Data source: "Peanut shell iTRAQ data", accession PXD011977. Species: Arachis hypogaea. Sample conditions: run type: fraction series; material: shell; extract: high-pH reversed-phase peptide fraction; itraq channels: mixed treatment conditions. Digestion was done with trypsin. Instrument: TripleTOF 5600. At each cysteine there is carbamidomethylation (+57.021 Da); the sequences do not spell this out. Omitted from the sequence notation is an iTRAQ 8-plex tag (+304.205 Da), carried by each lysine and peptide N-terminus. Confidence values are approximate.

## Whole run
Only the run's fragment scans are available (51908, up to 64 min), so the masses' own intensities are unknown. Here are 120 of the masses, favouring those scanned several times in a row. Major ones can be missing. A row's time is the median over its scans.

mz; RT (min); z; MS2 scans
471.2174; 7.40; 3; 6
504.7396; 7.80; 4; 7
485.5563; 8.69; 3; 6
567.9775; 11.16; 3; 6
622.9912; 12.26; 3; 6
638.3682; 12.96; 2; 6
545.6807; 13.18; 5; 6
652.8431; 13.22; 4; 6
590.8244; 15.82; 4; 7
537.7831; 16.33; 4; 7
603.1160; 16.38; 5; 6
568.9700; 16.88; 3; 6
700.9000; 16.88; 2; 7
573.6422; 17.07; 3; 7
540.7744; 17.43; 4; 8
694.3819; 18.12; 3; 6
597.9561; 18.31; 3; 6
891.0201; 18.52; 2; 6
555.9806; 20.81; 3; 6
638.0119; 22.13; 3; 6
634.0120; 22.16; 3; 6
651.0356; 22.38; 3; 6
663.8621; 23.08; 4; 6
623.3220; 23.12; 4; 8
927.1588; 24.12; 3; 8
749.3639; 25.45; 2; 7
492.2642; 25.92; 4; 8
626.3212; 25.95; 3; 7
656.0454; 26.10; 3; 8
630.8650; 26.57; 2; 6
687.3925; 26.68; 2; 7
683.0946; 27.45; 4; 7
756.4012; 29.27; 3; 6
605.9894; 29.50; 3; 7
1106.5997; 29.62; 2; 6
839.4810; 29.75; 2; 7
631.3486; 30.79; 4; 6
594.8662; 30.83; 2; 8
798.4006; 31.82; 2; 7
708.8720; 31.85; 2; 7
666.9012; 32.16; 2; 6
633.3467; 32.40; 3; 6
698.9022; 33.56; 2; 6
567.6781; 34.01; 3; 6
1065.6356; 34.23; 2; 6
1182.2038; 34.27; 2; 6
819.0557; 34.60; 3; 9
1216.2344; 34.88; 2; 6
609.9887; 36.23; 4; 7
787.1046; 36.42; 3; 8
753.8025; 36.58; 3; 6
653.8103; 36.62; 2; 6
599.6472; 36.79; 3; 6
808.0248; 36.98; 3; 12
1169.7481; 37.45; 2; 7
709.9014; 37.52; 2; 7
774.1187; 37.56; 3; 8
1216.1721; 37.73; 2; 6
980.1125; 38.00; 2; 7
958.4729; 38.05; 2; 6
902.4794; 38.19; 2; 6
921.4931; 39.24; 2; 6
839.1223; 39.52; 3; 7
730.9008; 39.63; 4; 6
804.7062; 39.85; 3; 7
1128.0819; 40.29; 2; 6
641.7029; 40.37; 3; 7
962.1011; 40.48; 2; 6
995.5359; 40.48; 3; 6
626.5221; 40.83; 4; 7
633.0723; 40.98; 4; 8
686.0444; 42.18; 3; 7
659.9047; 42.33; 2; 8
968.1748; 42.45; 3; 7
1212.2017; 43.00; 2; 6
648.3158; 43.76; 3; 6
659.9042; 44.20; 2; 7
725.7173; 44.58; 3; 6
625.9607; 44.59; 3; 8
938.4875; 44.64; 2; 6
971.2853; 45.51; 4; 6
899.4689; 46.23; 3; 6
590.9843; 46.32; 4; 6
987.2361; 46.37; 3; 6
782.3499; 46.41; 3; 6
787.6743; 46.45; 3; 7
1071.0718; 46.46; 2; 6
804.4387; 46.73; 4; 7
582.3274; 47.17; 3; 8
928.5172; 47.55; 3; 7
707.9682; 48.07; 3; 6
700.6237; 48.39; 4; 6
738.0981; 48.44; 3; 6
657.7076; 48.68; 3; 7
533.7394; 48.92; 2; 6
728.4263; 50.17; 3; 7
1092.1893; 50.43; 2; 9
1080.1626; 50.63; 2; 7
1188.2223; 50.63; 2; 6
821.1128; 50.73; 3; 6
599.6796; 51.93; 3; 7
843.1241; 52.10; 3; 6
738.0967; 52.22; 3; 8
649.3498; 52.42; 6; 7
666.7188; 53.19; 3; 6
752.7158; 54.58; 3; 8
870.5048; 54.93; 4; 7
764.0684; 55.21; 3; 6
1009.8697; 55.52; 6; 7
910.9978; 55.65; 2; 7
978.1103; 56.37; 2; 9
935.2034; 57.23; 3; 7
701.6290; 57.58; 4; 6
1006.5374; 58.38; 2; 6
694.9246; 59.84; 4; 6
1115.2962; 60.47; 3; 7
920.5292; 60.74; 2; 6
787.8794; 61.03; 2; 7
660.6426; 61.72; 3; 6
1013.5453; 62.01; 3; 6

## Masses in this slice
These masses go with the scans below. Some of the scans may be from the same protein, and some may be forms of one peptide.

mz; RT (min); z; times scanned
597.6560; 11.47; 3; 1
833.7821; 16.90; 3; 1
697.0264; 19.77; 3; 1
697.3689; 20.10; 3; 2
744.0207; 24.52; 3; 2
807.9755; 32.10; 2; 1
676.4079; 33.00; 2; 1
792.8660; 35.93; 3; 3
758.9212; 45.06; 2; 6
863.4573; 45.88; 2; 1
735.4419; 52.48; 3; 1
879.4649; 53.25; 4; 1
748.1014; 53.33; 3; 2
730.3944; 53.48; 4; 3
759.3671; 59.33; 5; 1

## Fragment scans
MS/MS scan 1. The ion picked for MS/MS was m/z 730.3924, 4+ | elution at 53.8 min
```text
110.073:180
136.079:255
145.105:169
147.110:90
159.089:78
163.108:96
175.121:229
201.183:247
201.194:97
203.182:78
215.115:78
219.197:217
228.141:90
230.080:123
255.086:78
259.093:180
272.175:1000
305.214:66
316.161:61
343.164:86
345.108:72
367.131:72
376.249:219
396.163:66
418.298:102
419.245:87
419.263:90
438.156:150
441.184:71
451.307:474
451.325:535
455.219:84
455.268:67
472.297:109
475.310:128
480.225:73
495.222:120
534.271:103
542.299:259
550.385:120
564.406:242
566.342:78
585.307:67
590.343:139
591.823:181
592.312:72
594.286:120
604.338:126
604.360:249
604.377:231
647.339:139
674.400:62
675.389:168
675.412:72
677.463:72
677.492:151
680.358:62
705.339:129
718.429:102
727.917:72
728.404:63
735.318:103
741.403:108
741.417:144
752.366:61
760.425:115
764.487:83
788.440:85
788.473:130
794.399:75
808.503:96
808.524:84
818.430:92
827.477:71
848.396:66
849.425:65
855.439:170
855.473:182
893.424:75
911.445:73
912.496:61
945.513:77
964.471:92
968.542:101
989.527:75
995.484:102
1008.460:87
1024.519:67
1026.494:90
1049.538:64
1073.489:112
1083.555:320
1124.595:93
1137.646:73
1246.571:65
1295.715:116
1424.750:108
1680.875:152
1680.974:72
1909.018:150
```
ID: AVEALIEGRPNPEIDSYLIFDPR (99%)
From: SEC1 family transport protein SLY1 (Ahy_B03g062164, A0A444ZT86)
Peaks accounted for: 175.12 is y1, 272.18 is y2, 534.27 is y4, 647.34 is y5, 760.43 is y6, 376.25 is b1, 475.31 is b2, 604.36 is b3, 675.39 is b4, 788.47 is b5, 727.92 is b11++, 1909.02 is b15, 989.53 is b16-H2O++, 136.08 is Imm-Y

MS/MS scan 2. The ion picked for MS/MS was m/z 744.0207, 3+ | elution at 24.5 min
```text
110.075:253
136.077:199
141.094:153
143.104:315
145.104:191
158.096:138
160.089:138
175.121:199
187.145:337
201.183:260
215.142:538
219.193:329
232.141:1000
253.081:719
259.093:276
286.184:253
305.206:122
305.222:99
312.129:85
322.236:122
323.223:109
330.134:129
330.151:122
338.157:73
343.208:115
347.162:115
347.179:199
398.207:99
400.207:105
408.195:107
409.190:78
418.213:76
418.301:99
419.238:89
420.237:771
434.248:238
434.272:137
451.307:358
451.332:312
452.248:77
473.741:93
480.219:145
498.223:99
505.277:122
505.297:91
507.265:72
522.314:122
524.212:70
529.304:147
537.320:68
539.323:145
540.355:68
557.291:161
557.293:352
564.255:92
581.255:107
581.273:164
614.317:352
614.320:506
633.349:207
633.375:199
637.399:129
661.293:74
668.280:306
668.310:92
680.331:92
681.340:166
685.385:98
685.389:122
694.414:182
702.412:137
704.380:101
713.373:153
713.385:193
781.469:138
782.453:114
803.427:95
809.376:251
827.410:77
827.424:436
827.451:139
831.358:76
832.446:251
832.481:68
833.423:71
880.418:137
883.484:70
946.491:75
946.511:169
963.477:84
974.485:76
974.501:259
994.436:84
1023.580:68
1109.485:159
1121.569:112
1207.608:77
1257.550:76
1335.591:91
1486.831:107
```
ID: DHGVNFFDNAEVYAN(+0.98)GR (99%)
From: Probable voltage-gated potassium channel subunit beta (Ahy_B02g059790, A0A445AHB6)
Peaks accounted for: 175.12 is y1, 232.14 is y2, 347.16 is y3, 581.27 is y5, 680.33 is y6, 809.38 is y7, 880.42 is y8, 1109.49 is y10, 420.24 is b1, 557.29 is b2, 614.32 is b3, 713.39 is b4, 827.42 is b5, 974.50 is b6, 1121.57 is b7, 529.30 is a2, 685.39 is a4, 409.19 is internal NFF, 524.21 is internal NFFD, 136.08 is Imm-Y

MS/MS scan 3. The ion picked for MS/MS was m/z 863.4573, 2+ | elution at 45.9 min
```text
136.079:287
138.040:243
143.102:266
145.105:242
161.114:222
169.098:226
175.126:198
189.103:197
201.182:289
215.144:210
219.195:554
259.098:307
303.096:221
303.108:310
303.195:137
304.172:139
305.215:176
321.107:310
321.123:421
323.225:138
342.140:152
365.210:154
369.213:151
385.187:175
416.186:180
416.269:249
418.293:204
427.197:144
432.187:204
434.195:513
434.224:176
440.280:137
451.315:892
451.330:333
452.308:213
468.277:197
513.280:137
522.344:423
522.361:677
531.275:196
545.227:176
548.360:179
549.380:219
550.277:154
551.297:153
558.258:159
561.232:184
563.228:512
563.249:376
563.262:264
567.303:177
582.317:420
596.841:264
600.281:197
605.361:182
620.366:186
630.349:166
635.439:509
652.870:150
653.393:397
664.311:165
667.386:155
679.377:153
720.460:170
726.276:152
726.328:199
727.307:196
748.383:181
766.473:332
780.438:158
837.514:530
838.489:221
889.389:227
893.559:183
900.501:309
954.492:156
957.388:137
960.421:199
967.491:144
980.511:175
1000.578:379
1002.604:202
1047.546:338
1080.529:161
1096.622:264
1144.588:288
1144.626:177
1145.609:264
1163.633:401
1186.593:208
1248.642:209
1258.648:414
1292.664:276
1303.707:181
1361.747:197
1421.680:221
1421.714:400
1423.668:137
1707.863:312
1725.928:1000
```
ID: YNPPWTIPMFR (90%)
From: Heme-binding-like protein (Ahy_A02g006935, A0A445EBP2)
Peaks accounted for: 550.28 is y4, 1047.55 is y8, 1144.59 is y9, 1258.65 is y10, 468.28 is b1, 582.32 is b2, 679.38 is b3, 440.28 is a1, 305.22 is cleaved tag

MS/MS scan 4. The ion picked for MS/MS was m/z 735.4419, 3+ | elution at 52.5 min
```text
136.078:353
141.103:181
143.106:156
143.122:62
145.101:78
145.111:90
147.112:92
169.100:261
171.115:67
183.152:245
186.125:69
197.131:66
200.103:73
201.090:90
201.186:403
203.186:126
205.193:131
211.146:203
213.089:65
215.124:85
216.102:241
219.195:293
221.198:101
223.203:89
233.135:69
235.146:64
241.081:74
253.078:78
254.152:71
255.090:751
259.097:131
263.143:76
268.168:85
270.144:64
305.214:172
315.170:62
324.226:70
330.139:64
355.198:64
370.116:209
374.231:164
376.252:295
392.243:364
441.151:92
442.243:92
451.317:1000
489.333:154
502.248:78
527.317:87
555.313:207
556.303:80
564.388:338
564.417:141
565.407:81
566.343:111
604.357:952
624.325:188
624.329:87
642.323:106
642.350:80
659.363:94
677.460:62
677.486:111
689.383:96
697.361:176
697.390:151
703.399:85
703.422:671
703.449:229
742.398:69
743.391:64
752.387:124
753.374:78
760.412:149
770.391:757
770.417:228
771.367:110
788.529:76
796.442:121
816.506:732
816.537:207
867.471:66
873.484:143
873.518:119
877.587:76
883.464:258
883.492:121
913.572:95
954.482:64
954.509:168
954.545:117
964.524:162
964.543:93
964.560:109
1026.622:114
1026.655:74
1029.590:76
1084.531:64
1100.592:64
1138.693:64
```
ID: AIDVIPLLTPAVMDK (99%)
From: Probable voltage-gated potassium channel subunit beta (Ahy_B02g059790, A0A445AHB6)
Peaks accounted for: 451.32 is y1, 566.34 is y2, 697.39 is y3, 796.44 is y4, 964.54 is y6, 376.25 is b1, 489.33 is b2, 604.36 is b3, 703.42 is b4, 816.51 is b5, 913.57 is b6, 1026.66 is b7, 270.14 is internal TPA, 324.23 is internal IPL, 305.21 is cleaved tag

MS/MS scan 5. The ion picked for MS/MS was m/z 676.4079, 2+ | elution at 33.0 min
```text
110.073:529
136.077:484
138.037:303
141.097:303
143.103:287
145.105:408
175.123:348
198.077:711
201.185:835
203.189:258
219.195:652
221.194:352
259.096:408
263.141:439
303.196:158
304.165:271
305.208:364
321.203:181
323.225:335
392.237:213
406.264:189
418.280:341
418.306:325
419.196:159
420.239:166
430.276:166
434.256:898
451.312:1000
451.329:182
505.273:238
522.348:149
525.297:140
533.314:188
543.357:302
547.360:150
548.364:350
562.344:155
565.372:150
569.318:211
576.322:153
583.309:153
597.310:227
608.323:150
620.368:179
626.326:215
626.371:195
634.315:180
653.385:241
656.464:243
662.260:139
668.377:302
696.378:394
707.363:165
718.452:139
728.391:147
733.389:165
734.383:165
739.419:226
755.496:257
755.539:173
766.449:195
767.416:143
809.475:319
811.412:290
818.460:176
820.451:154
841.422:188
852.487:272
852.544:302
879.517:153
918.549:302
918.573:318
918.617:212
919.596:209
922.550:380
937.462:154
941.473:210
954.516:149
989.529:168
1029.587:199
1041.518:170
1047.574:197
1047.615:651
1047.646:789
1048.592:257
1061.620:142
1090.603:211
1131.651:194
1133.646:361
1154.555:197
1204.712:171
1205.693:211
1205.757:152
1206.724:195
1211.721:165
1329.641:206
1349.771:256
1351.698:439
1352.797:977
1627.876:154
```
ID: EYVILLAAR (90%)
From: Plasma membrane ATPase (Ahy_B06g085453, A0A444YUK8)
Peaks accounted for: 430.28 is y4, 543.36 is y5, 755.50 is y7, 918.57 is y8, 434.26 is b1, 597.31 is b2, 696.38 is b3, 809.48 is b4, 922.55 is b5, 406.26 is a1, 569.32 is a2, 668.38 is a3, 136.08 is Imm-Y

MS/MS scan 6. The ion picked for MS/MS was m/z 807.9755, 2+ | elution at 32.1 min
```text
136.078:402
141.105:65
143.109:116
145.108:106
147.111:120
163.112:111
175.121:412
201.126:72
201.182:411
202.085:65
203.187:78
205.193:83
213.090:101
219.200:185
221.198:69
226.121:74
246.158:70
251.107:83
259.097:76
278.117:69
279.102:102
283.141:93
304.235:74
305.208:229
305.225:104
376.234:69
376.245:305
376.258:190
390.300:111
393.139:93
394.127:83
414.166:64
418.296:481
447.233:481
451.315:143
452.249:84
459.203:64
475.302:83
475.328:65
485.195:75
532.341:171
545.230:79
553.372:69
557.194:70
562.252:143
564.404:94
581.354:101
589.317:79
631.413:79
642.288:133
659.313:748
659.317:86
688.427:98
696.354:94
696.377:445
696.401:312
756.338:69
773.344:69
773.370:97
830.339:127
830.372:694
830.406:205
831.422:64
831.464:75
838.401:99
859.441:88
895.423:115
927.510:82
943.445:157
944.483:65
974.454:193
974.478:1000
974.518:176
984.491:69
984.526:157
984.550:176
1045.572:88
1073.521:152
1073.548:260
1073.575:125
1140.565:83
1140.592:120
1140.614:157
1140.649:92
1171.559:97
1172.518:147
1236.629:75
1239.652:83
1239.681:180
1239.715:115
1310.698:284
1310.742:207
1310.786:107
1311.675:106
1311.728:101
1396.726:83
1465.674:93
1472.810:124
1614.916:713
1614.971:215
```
ID: AVGVGPQLIWDR (90%)
From: Citrate synthase (Ahy_B08g090967, A0A444Y174)
Peaks accounted for: 175.12 is y1, 589.32 is y4, 927.51 is y7, 984.53 is y8, 1140.61 is y10, 1239.68 is y11, 376.25 is b1, 532.34 is b3, 631.41 is b4, 688.43 is b5, 459.20 is y3-NH3

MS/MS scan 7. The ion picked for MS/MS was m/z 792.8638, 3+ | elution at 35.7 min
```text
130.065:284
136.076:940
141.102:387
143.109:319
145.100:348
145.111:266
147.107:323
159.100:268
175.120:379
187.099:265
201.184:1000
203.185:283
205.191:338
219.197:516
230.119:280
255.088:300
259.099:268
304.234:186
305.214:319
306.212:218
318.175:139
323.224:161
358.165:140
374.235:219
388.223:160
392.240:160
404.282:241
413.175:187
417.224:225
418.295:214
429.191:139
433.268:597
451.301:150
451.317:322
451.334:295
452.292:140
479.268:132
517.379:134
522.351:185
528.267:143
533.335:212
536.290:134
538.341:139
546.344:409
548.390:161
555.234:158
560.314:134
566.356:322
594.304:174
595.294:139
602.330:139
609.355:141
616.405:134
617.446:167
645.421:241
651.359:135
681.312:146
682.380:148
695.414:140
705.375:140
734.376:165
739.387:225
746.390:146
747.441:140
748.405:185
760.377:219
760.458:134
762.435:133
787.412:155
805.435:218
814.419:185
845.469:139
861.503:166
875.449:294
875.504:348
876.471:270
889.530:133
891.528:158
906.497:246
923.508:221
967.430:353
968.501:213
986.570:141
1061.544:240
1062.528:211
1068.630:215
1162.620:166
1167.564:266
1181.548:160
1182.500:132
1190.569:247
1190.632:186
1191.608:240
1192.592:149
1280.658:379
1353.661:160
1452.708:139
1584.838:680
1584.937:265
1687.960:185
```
ID: no reliable match

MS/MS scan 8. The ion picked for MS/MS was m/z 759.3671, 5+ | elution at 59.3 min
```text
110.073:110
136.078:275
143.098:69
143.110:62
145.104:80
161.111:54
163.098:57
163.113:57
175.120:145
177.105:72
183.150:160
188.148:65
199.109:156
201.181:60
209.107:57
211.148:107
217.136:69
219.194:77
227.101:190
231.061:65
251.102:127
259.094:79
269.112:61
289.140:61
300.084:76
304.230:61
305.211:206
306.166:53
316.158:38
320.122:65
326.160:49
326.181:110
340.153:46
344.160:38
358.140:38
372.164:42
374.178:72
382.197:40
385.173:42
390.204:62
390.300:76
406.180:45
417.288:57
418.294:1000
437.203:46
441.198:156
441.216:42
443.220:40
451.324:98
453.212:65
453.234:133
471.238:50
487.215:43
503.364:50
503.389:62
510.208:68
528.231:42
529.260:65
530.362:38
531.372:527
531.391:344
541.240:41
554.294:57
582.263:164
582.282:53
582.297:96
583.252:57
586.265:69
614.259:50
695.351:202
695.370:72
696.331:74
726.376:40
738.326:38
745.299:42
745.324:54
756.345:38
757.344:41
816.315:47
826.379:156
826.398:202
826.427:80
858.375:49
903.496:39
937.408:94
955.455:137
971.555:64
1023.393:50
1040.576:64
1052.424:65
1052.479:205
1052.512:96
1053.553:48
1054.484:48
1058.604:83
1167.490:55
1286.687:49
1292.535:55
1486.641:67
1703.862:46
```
ID: IIPLDDSLDYGANYAHMLGFDDPEMLEFMR (90%)
From: Citrate synthase (Ahy_B08g090967, A0A444Y174)
Peaks accounted for: 175.12 is y1, 453.23 is y3, 582.26 is y4, 695.35 is y5, 826.40 is y6, 955.46 is y7, 1052.48 is y8, 1486.64 is y12, 418.29 is b1, 531.37 is b2, 971.56 is b6, 1058.60 is b7, 1040.58 is b7-H2O, 390.30 is a1, 503.39 is a2, 320.12 is internal GFD, 358.14 is internal PEM, 372.16 is internal YAH, 390.20 is internal LEF, 441.20 is internal PLDD, 528.23 is internal PLDDS, 110.07 is Imm-H, 136.08 is Imm-Y, 305.21 is cleaved tag

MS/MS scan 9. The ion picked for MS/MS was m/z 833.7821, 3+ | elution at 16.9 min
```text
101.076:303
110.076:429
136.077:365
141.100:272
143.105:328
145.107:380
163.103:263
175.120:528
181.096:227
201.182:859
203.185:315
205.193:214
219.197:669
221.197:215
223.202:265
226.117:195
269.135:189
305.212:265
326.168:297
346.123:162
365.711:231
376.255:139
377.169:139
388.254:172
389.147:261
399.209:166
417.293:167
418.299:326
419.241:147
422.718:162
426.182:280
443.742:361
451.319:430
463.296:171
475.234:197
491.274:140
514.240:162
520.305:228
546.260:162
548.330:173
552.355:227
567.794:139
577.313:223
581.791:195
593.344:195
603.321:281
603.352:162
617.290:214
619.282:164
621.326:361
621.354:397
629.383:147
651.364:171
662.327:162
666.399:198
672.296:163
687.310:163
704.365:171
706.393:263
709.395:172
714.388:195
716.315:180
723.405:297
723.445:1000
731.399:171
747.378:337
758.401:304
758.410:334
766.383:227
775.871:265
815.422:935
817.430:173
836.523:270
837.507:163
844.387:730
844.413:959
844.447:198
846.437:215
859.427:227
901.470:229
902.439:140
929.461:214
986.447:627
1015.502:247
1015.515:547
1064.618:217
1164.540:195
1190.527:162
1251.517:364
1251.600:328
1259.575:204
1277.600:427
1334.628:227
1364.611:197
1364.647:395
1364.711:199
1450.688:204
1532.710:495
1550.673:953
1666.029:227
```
ID: TGGTHGAEFDGTDLIGNTK (99%)
From: SEC1 family transport protein SLY1 (Ahy_B03g062164, A0A444ZT86)
Peaks accounted for: 451.32 is y1, 552.36 is y2, 666.40 is y3, 723.45 is y4, 836.52 is y5, 1064.62 is y7, 520.31 is b3, 621.35 is b4, 758.41 is b5, 815.42 is b6, 443.74 is b7++, 1015.52 is b8, 581.79 is b9++, 1277.60 is b10, 1334.63 is b11, 1550.67 is b13, 706.39 is y4-NH3, 603.35 is b4-H2O, 399.21 is b6-H2O++, 1259.58 is b10-H2O, 1532.71 is b13-H2O, 305.21 is cleaved tag

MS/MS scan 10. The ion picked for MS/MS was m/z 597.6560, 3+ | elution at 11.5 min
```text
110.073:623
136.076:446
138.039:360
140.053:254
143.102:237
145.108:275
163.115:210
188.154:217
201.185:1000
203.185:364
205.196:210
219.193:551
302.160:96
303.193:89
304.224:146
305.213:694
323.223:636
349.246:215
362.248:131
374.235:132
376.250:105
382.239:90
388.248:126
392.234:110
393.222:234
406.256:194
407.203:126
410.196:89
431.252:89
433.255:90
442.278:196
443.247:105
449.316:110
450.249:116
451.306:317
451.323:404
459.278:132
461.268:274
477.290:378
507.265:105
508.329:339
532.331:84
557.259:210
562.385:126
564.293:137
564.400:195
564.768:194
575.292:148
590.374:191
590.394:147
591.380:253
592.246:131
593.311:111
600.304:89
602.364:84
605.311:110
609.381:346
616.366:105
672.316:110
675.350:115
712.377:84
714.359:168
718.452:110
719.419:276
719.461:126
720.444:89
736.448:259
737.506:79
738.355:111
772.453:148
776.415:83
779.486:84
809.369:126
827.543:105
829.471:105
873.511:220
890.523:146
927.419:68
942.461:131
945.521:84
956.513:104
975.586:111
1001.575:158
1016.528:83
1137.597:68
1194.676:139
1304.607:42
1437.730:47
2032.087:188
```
ID: unassigned

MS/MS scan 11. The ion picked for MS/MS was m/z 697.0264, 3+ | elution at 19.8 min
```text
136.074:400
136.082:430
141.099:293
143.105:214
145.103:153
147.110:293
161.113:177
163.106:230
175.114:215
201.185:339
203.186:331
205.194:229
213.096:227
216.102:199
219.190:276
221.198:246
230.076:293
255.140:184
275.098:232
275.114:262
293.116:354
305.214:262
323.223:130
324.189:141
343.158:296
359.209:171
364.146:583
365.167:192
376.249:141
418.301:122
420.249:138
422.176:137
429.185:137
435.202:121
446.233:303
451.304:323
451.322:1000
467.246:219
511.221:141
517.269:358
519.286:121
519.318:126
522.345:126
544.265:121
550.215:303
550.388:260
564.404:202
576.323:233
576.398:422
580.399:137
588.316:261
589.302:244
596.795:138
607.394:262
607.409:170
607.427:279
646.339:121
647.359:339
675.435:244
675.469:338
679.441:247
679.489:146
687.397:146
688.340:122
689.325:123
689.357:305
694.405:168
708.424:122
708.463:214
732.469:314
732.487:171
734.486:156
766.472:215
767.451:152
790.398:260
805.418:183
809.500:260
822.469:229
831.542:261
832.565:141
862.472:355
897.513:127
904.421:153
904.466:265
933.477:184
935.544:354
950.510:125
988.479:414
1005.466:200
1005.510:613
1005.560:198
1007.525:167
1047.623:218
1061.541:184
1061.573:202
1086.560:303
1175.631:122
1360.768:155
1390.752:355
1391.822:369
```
ID: DVGASQAQMMSDIK (90%)
From: CCR4-NOT transcription complex subunit (Ahy_A02g009473, A0A445EHC9)
Peaks accounted for: 451.32 is y1, 564.40 is y2, 679.44 is y3, 766.47 is y4, 897.51 is y5, 420.25 is b1, 519.32 is b2, 576.32 is b3, 647.36 is b4, 862.47 is b6, 933.48 is b7, 1061.54 is b8, 305.21 is cleaved tag

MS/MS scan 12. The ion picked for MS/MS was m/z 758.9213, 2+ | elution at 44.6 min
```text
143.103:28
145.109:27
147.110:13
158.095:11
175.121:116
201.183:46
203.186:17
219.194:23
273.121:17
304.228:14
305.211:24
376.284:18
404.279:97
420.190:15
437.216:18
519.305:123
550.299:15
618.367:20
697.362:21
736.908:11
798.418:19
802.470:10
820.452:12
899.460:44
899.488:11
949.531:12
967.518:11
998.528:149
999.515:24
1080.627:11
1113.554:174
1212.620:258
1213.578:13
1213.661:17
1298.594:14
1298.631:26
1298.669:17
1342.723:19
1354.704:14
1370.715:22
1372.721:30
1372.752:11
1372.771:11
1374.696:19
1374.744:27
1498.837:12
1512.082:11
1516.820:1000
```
ID: VDVTTFLFDR (99%)
From: Agglutinin (DS421_19g665300, A0A6B9VCJ7)
Peaks accounted for: 175.12 is y1, 437.22 is y3, 550.30 is y4, 697.36 is y5, 798.42 is y6, 899.46 is y7, 998.53 is y8, 1113.55 is y9, 404.28 is b1, 519.31 is b2, 618.37 is b3, 1080.63 is b7, 1342.72 is b9, 158.10 is y1-NH3, 273.12 is y2-NH3, 420.19 is y3-NH3, 802.47 is b5-H2O, 949.53 is b6-H2O, 376.28 is a1, 1516.82 is parent, 305.21 is cleaved tag

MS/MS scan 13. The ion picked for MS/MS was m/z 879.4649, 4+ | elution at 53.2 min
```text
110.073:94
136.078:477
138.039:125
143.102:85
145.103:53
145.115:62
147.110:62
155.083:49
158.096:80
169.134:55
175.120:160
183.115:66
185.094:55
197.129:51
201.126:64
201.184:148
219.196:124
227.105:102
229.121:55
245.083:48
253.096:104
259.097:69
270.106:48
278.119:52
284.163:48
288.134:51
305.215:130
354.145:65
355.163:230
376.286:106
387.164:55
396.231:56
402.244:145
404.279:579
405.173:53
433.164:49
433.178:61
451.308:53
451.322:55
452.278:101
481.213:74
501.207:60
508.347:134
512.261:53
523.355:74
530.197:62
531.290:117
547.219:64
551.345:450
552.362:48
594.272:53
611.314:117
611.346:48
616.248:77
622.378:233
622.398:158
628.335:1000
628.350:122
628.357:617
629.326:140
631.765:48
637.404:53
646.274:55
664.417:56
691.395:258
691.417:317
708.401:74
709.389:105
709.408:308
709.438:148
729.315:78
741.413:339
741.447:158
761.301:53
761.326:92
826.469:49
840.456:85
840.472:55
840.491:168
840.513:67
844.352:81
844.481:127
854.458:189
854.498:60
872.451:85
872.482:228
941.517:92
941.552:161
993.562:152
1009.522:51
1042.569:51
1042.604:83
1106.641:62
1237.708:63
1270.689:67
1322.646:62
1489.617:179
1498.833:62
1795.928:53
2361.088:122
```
ID: VFASYPNGYNVDFTHDIDLTTVLPEQVR (99%)
From: Agglutinin (DS421_19g665300, A0A6B9VCJ7)
Peaks accounted for: 175.12 is y1, 402.24 is y3, 531.29 is y4, 628.34 is y5, 741.41 is y6, 840.49 is y7, 941.55 is y8, 1042.60 is y9, 1270.69 is y11, 1498.83 is y13, 404.28 is b1, 551.35 is b2, 622.38 is b3, 709.41 is b4, 872.48 is b5, 158.10 is y1-NH3, 611.31 is y5-NH3, 691.42 is b4-H2O, 854.46 is b5-H2O, 376.29 is a1, 523.36 is a2, 844.48 is a5, 355.16 is internal PEQ, 501.21 is internal DFTH, 110.07 is Imm-H, 136.08 is Imm-Y

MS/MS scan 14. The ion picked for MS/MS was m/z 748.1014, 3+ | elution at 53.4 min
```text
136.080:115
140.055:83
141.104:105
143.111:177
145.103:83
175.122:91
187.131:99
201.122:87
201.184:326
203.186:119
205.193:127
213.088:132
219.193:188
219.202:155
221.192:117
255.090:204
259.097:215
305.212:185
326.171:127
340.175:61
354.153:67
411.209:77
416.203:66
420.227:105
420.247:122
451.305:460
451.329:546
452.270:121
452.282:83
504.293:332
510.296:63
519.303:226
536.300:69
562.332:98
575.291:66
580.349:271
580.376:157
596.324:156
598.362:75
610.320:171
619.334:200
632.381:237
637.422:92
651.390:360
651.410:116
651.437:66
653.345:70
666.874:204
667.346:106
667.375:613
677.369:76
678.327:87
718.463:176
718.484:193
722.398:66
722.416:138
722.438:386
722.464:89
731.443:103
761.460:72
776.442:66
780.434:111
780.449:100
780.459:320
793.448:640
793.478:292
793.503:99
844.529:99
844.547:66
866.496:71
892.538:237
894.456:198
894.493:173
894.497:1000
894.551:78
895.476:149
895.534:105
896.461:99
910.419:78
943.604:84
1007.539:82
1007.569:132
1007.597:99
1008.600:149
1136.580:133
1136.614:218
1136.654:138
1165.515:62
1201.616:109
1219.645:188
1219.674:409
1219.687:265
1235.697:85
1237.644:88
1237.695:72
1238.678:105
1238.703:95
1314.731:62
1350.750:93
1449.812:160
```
ID: FGSALNIETLVAAAEK (99%)
From: CCR4-NOT transcription complex subunit (Ahy_A02g009473, A0A445EHC9)
Peaks accounted for: 651.39 is y3, 722.44 is y4, 793.48 is y5, 892.54 is y6, 1235.70 is y9, 452.28 is b1, 596.32 is b3, 667.38 is b4, 780.46 is b5, 894.50 is b6, 1007.57 is b7, 1136.61 is b8, 1237.70 is b9, 1350.75 is b10, 1449.81 is b11, 776.44 is y5-NH3, 1219.67 is b9-H2O, 866.50 is a6, 305.21 is cleaved tag, 1238.70 is b9 M+1

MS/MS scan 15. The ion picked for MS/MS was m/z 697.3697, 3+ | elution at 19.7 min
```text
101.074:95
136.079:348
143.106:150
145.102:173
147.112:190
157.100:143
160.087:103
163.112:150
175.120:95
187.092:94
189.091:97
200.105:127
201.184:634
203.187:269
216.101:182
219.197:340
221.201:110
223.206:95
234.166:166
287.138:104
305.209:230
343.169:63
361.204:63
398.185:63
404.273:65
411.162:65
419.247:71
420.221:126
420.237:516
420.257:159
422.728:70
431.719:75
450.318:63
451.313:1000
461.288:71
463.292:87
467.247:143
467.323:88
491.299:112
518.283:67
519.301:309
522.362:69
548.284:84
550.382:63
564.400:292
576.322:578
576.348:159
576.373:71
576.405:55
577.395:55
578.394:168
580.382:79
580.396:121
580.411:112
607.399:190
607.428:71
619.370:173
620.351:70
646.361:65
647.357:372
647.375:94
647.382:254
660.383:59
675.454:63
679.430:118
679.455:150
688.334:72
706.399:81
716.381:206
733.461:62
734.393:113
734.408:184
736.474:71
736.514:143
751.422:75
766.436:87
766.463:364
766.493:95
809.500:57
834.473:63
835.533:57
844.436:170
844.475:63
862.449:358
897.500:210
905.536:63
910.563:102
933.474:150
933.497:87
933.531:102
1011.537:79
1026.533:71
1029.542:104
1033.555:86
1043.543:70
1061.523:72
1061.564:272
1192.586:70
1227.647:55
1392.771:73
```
ID: DVGASQAQMMSDIK picked at isotope +1 (99%)
From: CCR4-NOT transcription complex subunit (Ahy_A02g009473, A0A445EHC9)
Peaks accounted for: 451.31 is y1, 564.40 is y2, 679.43 is y3, 766.46 is y4, 897.50 is y5, 1227.65 is y8, 420.24 is b1, 519.30 is b2, 576.32 is b3, 647.38 is b4, 734.39 is b5, 862.45 is b6, 933.50 is b7, 1061.56 is b8, 1192.59 is b9, 716.38 is b5-H2O, 844.44 is b6-H2O, 1043.54 is b8-H2O, 619.37 is a4, 706.40 is a5, 1033.56 is a8, 305.21 is cleaved tag

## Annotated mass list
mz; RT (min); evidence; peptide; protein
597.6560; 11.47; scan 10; unlabelled; -
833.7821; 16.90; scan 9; TGGTHGAEFDGTDLIGNTK; SEC1 family transport protein SLY1 (A0A444ZT86)
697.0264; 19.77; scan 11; DVGASQAQMMSDIK; CCR4-NOT transcription complex subunit (A0A445EHC9)
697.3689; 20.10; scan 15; DVGASQAQMMSDIK picked at isotope +1; CCR4-NOT transcription complex subunit (A0A445EHC9)
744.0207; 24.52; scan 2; DHGVNFFDNAEVYAN(+0.98)GR; Probable voltage-gated potassium channel subunit beta (A0A445AHB6)
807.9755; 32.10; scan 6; AVGVGPQLIWDR; Citrate synthase (A0A444Y174)
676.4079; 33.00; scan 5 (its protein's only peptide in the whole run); EYVILLAAR; Plasma membrane ATPase (A0A444YUK8) (rests on one peptide)
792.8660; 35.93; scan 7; unlabelled; -
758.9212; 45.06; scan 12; VDVTTFLFDR; Agglutinin (A0A6B9VCJ7)
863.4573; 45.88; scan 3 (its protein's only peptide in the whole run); YNPPWTIPMFR; Heme-binding-like protein (A0A445EBP2) (rests on one peptide)
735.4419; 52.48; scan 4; AIDVIPLLTPAVMDK; Probable voltage-gated potassium channel subunit beta (A0A445AHB6)
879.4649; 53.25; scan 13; VFASYPNGYNVDFTHDIDLTTVLPEQVR; Agglutinin (A0A6B9VCJ7)
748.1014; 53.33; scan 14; FGSALNIETLVAAAEK; CCR4-NOT transcription complex subunit (A0A445EHC9)
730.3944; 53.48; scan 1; AVEALIEGRPNPEIDSYLIFDPR; SEC1 family transport protein SLY1 (A0A444ZT86)
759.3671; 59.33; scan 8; IIPLDDSLDYGANYAHMLGFDDPEMLEFMR; Citrate synthase (A0A444Y174)

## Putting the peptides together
- Scans 1 and 9: 2 peptides of SEC1 family transport protein SLY1 (Ahy_B03g062164, A0A444ZT86). These scans cover residues 331-349 and 514-536 of its 621 residues.
- Scans 2 and 4: 2 peptides of Probable voltage-gated potassium channel subunit beta (Ahy_B02g059790, A0A445AHB6). These scans cover residues 44-60 and 300-314 of its 330 residues.
- Scans 6 and 8: 2 peptides of Citrate synthase (Ahy_B08g090967, A0A444Y174). These scans cover residues 233-262 and 436-447 of its 470 residues.
- Scans 11, 14 and 15: 2 peptides of CCR4-NOT transcription complex subunit (Ahy_A02g009473, A0A445EHC9). These scans cover residues 956-971 and 1206-1219 of its 2411 residues.
- Scans 12 and 13: 2 peptides of Agglutinin (DS421_19g665300, A0A6B9VCJ7). These scans cover residues 30-39 and 223-250 of its 290 residues.